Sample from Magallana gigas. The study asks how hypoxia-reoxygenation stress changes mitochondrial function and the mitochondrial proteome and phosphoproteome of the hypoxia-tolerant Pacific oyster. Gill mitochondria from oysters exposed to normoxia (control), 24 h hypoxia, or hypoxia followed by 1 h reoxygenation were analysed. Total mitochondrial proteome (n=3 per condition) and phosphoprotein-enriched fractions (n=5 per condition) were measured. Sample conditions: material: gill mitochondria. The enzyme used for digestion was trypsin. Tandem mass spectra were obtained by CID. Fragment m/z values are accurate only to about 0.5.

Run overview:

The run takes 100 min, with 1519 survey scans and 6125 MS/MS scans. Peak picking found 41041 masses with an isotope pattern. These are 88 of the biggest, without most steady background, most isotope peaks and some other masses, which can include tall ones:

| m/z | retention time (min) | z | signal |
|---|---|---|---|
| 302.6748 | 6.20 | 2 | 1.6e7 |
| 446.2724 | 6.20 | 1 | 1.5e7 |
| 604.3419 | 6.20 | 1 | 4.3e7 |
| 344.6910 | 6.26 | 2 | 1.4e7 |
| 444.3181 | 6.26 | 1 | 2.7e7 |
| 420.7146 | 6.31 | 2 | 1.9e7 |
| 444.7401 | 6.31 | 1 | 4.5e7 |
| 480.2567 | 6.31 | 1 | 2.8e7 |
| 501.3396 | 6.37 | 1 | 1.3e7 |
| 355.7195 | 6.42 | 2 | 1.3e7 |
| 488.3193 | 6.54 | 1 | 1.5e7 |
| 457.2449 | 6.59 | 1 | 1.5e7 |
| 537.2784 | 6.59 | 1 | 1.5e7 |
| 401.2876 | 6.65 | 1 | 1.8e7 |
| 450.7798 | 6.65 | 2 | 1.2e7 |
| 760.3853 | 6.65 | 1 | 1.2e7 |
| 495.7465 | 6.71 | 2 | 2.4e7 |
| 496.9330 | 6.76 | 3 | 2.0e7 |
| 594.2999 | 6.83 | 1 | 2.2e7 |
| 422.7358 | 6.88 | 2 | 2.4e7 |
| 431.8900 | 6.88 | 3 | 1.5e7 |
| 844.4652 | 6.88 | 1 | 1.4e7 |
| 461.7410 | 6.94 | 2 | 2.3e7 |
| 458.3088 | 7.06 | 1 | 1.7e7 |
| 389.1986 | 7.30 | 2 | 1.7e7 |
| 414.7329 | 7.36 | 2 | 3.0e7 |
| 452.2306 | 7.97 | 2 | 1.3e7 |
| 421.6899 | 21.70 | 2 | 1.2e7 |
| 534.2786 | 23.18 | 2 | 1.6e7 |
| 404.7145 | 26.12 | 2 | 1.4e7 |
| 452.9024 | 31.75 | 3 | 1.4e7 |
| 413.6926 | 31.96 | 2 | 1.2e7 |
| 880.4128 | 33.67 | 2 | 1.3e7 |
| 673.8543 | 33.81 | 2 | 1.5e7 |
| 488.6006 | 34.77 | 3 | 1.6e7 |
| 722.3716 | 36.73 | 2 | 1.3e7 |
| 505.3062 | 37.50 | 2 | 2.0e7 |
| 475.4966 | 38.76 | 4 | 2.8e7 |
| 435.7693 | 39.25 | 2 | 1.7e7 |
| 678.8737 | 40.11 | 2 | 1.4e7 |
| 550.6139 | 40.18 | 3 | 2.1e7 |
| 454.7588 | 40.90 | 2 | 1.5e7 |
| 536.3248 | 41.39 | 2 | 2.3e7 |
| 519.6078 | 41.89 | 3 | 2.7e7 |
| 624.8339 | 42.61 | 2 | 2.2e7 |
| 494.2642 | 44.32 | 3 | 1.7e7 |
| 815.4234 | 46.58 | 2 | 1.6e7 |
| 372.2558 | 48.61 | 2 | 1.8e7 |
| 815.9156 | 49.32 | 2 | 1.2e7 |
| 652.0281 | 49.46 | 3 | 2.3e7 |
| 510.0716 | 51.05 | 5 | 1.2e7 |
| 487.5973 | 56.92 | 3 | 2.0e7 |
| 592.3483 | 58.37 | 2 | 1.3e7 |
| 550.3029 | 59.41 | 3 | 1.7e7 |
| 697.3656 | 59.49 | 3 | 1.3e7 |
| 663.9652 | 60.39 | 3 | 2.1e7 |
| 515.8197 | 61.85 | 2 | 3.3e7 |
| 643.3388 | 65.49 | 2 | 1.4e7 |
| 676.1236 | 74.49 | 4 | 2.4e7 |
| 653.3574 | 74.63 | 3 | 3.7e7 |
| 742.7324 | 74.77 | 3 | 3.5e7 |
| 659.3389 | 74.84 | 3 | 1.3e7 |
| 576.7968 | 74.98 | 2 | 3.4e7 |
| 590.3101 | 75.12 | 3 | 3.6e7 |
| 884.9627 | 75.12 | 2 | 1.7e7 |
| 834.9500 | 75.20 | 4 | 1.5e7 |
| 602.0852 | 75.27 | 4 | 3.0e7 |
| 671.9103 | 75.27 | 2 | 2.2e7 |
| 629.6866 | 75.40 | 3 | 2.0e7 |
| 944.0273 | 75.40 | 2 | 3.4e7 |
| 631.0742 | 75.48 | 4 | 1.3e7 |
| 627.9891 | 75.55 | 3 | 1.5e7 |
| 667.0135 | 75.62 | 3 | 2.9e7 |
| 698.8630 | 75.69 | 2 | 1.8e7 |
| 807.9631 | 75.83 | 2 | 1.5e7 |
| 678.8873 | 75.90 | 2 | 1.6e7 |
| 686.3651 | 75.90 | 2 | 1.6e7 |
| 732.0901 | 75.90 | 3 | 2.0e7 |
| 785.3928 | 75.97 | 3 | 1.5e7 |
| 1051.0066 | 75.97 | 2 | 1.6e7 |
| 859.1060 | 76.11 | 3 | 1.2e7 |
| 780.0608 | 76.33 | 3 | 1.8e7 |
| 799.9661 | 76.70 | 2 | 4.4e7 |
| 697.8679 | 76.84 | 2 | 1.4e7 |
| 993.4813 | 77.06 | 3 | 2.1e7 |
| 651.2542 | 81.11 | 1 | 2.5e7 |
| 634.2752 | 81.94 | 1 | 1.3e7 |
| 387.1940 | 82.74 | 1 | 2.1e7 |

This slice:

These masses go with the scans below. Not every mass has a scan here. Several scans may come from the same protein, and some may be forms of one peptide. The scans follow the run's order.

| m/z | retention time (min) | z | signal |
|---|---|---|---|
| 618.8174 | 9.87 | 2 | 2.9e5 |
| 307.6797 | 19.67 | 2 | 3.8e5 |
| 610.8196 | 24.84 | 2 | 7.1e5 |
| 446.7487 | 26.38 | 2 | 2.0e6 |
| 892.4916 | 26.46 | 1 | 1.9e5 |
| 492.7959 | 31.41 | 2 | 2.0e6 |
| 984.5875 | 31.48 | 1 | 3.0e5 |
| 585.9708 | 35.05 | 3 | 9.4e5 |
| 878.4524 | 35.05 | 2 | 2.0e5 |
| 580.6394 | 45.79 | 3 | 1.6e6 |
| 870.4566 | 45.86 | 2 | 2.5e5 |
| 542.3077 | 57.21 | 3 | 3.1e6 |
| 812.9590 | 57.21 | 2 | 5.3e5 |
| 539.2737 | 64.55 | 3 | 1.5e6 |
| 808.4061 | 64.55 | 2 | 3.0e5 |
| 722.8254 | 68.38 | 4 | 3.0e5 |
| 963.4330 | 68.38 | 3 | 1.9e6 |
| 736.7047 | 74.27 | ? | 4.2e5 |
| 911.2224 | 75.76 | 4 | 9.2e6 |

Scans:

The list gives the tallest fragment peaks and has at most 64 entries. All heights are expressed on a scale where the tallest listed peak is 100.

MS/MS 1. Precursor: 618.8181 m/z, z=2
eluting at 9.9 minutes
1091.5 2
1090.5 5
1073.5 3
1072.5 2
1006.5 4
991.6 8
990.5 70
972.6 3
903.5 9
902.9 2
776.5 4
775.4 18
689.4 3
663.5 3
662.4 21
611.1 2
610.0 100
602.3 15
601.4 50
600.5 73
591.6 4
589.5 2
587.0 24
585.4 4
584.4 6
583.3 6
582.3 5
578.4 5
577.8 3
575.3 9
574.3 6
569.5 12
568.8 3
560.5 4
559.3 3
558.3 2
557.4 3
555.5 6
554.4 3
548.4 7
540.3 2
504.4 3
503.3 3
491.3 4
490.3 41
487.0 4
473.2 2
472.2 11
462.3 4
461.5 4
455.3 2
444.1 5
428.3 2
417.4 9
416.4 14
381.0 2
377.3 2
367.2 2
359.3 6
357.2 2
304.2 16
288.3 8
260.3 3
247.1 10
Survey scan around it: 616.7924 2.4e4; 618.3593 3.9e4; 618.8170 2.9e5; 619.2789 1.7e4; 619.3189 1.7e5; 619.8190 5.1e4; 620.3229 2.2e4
Candidate: VM(ox)SQINSGSGIK (near certain, 99%)
Peak annotations:
y2	260.3
y6	548.4
y7	662.4
y8	775.4
y9	903.5
y10	990.5
y11++	569.5
b2	247.1
b4	462.3
b5	575.3
b6	689.4
b11	1090.5
y10-H2O	972.6
b5-H2O	557.4
b11-H2O	1072.5
b11-NH3	1073.5
prec-H2O++	610.0
y7 isotope	663.5
y8 isotope	776.5
y10 isotope	991.6
b11 isotope	1091.5

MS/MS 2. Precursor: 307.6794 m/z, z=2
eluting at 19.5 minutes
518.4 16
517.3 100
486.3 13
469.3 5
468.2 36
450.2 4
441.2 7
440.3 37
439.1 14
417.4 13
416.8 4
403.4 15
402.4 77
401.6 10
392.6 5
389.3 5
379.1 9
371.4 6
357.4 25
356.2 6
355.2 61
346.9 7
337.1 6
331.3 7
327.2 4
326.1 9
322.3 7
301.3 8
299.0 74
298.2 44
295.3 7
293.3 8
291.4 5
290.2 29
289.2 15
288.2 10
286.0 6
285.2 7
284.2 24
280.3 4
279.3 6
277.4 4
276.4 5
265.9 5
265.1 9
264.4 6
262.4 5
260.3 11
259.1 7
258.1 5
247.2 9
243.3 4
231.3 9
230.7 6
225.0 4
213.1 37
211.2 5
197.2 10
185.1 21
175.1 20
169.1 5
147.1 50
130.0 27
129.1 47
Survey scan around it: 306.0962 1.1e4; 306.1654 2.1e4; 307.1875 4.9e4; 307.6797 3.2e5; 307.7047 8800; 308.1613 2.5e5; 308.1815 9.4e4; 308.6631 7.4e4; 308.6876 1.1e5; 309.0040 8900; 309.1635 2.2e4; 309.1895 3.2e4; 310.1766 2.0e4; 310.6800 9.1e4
Candidate: not identified

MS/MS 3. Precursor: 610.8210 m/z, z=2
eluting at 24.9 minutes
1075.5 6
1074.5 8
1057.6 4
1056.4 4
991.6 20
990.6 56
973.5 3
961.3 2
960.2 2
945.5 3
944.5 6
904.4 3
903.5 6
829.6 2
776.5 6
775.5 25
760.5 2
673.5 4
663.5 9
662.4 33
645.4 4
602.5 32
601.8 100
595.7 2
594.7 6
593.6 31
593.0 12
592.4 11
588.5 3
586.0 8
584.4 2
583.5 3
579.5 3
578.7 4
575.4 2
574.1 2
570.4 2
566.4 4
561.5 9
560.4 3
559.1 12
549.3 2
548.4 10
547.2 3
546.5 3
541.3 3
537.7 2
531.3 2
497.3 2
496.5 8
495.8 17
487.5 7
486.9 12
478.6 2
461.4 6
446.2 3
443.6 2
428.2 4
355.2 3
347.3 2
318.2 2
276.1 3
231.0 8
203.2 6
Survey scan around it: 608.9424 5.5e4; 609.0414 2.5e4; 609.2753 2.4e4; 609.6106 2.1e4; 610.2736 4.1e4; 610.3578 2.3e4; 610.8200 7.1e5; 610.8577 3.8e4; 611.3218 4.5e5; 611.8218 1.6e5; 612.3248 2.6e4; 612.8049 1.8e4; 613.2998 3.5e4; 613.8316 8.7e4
Compared with scan 1, the neutral mass is about 15.99 Da lighter. The peaks in common include scan 1's y6, y7, y8, y9 and y10. Moved by the same mass: scan 1's b2 to 231.0, b4 to 446.2, b5 to 559.1, b6 to 673.5, b11 to 1074.5.
Candidate: VMSQINSGSGIK (near certain, 99%)
Peak annotations:
y5	461.4
y6	548.4
y7	662.4
y8	775.5
y9	903.5
y10	990.6
y10++	495.8
y11++	561.5
b2	231.0
b3	318.2
b4	446.2
b5	559.1
b6	673.5
b7	760.5
b11	1074.5
y10-NH3	973.5
y10-H2O++	486.9
b4-H2O	428.2
b5-H2O	541.3
b10-NH3	944.5
b11-H2O	1056.4
b11-NH3	1057.6
a2	203.2
prec-H2O++	601.8
y6 isotope	549.3
y7 isotope	663.5
y8 isotope	776.5
b10-NH3 isotope	945.5
y10 isotope	991.6
b11 isotope	1075.5

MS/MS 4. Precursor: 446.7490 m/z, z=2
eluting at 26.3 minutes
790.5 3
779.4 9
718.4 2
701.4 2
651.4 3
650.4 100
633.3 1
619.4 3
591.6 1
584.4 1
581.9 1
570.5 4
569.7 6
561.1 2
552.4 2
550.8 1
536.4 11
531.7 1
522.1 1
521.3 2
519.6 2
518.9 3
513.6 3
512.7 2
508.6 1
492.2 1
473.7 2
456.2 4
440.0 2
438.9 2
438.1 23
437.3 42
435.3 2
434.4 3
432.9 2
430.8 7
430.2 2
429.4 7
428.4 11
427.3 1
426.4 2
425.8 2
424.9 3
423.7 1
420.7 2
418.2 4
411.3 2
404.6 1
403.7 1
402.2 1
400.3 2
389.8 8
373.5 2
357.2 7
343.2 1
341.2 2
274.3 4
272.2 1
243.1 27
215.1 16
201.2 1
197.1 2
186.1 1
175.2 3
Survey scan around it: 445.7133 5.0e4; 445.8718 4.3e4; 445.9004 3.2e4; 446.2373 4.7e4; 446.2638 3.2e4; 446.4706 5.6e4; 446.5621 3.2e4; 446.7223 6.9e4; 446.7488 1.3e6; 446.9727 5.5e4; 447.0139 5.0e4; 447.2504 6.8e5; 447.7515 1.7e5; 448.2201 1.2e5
Candidate: IENVYVR (near certain, 99%)
Peak annotations:
y1	175.2
y2	274.3
y3	437.3
y4	536.4
y5	650.4
y6	779.4
b2	243.1
b3	357.2
b4	456.2
b5	619.4
b6	718.4
a2	215.1
a4	428.4
y5 isotope	651.4

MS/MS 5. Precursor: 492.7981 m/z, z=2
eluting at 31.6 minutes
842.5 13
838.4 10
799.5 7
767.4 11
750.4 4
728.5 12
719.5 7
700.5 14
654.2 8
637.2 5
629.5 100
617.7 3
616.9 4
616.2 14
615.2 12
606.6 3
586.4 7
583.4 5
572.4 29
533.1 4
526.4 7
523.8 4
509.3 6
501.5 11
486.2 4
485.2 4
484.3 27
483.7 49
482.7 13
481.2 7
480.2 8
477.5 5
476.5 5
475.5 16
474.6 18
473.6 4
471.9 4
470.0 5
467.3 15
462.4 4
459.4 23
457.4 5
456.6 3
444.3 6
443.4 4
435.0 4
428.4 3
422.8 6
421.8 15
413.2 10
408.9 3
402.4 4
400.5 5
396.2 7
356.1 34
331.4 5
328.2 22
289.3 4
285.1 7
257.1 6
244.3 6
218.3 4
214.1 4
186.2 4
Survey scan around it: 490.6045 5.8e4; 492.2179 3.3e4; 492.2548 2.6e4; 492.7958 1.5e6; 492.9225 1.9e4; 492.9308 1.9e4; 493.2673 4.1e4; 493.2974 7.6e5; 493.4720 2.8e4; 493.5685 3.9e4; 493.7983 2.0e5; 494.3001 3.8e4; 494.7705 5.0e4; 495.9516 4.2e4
Candidate: AANVGAGLIAK (near certain, 99%)
Peak annotations:
y2	218.3
y4	444.3
y6	572.4
y7	629.5
y8	728.5
y9	842.5
y9++	421.8
b3	257.1
b4	356.1
b5	413.2
b8	654.2
b9	767.4
b10	838.4
b5-NH3	396.2
b6-NH3	467.3
b9-NH3	750.4
a4	328.2
prec-H2O++	483.7

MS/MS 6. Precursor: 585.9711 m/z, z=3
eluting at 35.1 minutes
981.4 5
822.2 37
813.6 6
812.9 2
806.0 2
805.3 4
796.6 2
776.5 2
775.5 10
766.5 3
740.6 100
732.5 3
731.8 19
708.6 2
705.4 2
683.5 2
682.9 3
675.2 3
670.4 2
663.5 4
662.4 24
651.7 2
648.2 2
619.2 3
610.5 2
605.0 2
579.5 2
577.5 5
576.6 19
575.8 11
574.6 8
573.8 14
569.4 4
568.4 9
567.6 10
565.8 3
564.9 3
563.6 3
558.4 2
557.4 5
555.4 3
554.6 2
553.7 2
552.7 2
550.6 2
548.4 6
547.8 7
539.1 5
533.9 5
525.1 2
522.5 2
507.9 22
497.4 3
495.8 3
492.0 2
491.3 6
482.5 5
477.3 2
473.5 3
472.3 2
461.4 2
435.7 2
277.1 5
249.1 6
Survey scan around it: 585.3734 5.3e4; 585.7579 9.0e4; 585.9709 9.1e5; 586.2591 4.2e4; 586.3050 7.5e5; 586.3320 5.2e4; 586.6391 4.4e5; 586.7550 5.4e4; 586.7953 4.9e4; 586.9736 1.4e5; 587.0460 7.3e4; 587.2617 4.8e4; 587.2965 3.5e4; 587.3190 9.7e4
Compared with scan 1, this peptide measures about 519.27 Da heavier. Recurring here: scan 1's y7 and y8. Moved by the same mass: scan 1's b2 to 766.5 (b6 here), b4 to 981.4 (b8 here).
Candidate: IYDKVM(ox)SQINSGSGIK (near certain, 99%)
Peak annotations:
y5	461.4
y7	662.4
y8	775.5
y10++	495.8
y13++	682.9
y14++	740.6
y15++	822.2
b2	277.1
b6	766.5
b8	981.4
b8++	491.3
b9++	547.8
a2	249.1
y14-H2O++ or y14-NH3++	731.8
y7 isotope	663.5
y8 isotope	776.5

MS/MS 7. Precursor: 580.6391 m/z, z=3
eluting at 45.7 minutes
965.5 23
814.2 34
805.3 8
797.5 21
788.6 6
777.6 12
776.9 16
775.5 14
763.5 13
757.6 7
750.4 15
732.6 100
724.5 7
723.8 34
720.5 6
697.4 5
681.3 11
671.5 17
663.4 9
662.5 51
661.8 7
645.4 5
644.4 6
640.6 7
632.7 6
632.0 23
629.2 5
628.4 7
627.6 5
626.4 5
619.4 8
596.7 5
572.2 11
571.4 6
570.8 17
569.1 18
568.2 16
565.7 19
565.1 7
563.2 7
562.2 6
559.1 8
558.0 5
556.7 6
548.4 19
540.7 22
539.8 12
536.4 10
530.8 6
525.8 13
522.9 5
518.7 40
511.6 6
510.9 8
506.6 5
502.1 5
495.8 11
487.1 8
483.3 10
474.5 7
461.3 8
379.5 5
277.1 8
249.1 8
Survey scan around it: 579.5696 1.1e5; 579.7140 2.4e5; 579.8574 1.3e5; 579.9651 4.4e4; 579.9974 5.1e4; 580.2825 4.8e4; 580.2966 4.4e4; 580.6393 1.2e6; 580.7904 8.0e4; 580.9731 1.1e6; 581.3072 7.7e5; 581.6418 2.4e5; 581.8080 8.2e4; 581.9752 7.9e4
Compared with scan 6, the neutral mass is about 16.00 Da lighter. The peaks in common include scan 6's b2, y5, y7, y8 and y10++. Moved by the same mass, divided by the ion's charge: that scan's b6 to 750.4, b8 to 965.5, b8++ to 483.3, b9++ to 539.8, y14++ to 732.6.
Candidate: IYDKVMSQINSGSGIK (near certain, 99%)
Peak annotations:
y5	461.3
y6	548.4
y7	662.5
y8	775.5
y10++	495.8
y14++	732.6
y15++	814.2
b2	277.1
b5	619.4
b6	750.4
b8	965.5
b8++	483.3
b9++	539.8
b10++	596.7
b11++	640.6
b15++	797.5
y7-H2O	644.4
b9-H2O++	530.8
a2	249.1
y7 isotope	663.4

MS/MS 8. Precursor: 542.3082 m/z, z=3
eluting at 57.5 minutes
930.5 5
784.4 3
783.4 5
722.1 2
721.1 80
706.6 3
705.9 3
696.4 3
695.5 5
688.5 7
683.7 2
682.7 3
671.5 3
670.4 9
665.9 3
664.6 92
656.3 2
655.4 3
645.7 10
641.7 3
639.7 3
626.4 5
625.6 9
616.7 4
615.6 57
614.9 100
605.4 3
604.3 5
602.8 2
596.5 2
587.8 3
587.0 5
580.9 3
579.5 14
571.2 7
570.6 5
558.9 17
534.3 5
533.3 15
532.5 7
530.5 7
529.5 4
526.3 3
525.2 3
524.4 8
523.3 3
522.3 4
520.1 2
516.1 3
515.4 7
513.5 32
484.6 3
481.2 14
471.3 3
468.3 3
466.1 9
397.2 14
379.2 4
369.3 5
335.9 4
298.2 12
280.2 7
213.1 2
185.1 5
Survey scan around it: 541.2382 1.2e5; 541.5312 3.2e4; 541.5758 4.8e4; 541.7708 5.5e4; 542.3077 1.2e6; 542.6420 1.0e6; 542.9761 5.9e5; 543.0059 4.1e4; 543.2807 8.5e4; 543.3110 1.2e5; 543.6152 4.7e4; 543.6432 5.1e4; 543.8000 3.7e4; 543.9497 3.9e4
Candidate: SPLVAQVFIHGESLK (near certain, 99%)
Peak annotations:
y5	533.3
y6	670.4
y7	783.4
y8	930.5
y8++	466.1
y10++	579.5
y11++	614.9
y12++	664.6
y13++	721.1
y13+++	481.2
y14+++	513.5
b2	185.1
b3	298.2
b4	397.2
b5	468.3
b7	695.5
b3-H2O	280.2
y5 isotope	534.3
y6 isotope	671.5
y7 isotope	784.4

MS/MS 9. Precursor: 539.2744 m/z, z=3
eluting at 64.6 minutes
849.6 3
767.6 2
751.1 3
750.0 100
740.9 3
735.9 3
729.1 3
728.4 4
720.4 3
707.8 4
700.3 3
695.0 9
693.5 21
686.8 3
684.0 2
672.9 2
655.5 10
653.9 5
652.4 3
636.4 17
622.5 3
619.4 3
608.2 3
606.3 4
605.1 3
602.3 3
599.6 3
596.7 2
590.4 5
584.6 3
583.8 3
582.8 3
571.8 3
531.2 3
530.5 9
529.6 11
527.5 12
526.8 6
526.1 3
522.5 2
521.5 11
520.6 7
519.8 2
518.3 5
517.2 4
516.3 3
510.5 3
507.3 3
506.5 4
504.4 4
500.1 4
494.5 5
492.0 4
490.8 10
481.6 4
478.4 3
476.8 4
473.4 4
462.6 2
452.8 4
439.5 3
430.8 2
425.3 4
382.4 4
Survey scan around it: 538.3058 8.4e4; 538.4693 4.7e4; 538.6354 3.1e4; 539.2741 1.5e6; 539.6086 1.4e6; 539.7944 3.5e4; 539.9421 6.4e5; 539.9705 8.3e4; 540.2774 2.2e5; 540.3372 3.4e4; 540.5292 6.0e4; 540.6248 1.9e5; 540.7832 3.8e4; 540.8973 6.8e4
Candidate: FKSEIDEMYKNLV (near certain, 99%)
Peak annotations:
y5	636.4
b6	720.4
b8++	490.8
b11++	693.5
b12++	750.0

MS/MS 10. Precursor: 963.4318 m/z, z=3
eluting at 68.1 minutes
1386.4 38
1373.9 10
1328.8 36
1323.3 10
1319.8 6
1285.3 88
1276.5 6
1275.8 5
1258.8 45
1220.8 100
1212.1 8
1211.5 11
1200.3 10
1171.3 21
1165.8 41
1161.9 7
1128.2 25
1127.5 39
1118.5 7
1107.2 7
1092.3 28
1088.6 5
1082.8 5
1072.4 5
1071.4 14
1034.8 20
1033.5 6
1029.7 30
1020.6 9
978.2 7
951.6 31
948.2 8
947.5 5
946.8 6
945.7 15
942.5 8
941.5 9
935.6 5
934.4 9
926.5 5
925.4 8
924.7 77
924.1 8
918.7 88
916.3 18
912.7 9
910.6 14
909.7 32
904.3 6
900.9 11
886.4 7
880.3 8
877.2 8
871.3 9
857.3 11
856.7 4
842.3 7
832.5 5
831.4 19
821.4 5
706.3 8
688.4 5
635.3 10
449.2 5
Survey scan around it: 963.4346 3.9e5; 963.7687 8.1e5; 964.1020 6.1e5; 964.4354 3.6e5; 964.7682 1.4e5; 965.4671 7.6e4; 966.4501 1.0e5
Candidate: AATEWFDLHPEDSDDAEKPVSVESDV (near certain, 99%)
Peak annotations:
y4	449.2
y6	635.3
y8	831.4
y10	1088.6
y17++	909.7
y18++	978.2
y19++	1034.8
y20++	1092.3
y21++	1165.8
y22++	1258.8
y23++	1323.3
y24++	1373.9
b6	706.3
b7	821.4
b8	934.4
b9	1071.4
b18++	1029.7
b20++	1127.5
b21++	1171.3
b22++	1220.8
b23++	1285.3
b23+++	857.3
b24++	1328.8
b25++	1386.4
b25+++	924.7
y9-H2O	941.5
b6-H2O	688.4
b18-H2O++	1020.6
b20-H2O++	1118.5
b22-H2O++	1211.5
y24+++ or b8-H2O	916.3
y8 isotope	832.5
b8 isotope	935.6
b9 isotope	1072.4

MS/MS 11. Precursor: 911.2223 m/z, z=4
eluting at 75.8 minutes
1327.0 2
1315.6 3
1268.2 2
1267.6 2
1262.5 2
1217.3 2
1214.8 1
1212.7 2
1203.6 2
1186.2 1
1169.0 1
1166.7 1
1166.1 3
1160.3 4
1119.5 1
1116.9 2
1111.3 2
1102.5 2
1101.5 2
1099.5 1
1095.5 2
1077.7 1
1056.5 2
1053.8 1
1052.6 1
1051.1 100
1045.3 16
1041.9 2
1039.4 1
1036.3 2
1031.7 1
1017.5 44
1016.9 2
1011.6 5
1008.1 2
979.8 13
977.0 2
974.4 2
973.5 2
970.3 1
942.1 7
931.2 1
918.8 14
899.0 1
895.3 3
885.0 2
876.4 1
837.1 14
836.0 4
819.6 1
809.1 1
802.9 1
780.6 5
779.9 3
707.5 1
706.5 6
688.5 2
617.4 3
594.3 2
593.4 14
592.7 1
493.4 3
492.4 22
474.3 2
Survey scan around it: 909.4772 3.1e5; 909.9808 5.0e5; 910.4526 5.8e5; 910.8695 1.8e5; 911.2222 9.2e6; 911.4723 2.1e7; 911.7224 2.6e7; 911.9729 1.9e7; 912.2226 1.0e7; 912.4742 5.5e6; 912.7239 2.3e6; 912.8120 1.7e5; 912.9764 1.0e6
Candidate: TGGLHSFEQVKDIFLYPEQFSVENGLLTPTFK (near certain, 99%)
Peak annotations:
y4	492.4
y5	593.4
y6	706.5
b10	1056.5
b14++	780.6
b15++	837.1
b16++	918.8
b26+++	979.8
b27+++	1017.5
b28+++	1051.1
y4-H2O	474.3
y6-H2O	688.5
b21-H2O++	1203.6
b28-H2O+++ or b28-NH3+++	1045.3
y4 isotope	493.4
y5 isotope	594.3
y6 isotope	707.5

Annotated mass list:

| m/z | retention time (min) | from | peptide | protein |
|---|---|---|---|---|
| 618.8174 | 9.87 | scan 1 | VM(ox)SQINSGSGIK | Long-chain-fatty-acid--CoA ligase (K1PUL2) |
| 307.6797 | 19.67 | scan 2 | unknown | - |
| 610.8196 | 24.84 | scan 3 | VMSQINSGSGIK | Long-chain-fatty-acid--CoA ligase (K1PUL2) |
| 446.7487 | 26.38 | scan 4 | IENVYVR | Long-chain-fatty-acid--CoA ligase (K1PUL2) |
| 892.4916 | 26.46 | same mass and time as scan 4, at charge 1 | IENVYVR | Long-chain-fatty-acid--CoA ligase (K1PUL2) |
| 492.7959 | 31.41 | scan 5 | AANVGAGLIAK | Long-chain-fatty-acid--CoA ligase (K1PUL2) |
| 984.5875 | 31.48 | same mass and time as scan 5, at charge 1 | AANVGAGLIAK | Long-chain-fatty-acid--CoA ligase (K1PUL2) |
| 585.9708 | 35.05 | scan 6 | IYDKVM(ox)SQINSGSGIK | Long-chain-fatty-acid--CoA ligase (K1PUL2) |
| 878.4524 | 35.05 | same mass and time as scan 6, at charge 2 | IYDKVM(ox)SQINSGSGIK | Long-chain-fatty-acid--CoA ligase (K1PUL2) |
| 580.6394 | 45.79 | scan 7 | IYDKVMSQINSGSGIK | Long-chain-fatty-acid--CoA ligase (K1PUL2) |
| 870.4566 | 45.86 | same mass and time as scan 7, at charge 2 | IYDKVMSQINSGSGIK | Long-chain-fatty-acid--CoA ligase (K1PUL2) |
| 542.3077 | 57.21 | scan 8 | SPLVAQVFIHGESLK | Long-chain-fatty-acid--CoA ligase (K1PUL2) |
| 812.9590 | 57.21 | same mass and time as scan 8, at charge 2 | SPLVAQVFIHGESLK | Long-chain-fatty-acid--CoA ligase (K1PUL2) |
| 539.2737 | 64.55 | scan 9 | FKSEIDEMYKNLV | a variant or close relative of Long-chain-fatty-acid--CoA ligase (K1PUL2) |
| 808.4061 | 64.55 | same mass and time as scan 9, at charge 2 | FKSEIDEMYKNLV | a variant or close relative of Long-chain-fatty-acid--CoA ligase (K1PUL2) |
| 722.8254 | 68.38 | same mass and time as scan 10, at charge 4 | AATEWFDLHPEDSDDAEKPVSVESDV | Extended synaptotagmin-2 (A0A8W8NU13) |
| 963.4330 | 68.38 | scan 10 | AATEWFDLHPEDSDDAEKPVSVESDV | Extended synaptotagmin-2 (A0A8W8NU13) |
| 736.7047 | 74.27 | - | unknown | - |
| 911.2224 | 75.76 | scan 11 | TGGLHSFEQVKDIFLYPEQFSVENGLLTPTFK | Long-chain-fatty-acid--CoA ligase (K1PUL2) |

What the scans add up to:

- Scans 1, 3, 4, 5, 6, 7, 8, 9 and 11: 7 peptides of Long-chain-fatty-acid--CoA ligase (CGI_10007209, K1PUL2, Magallana gigas) or of its close relatives.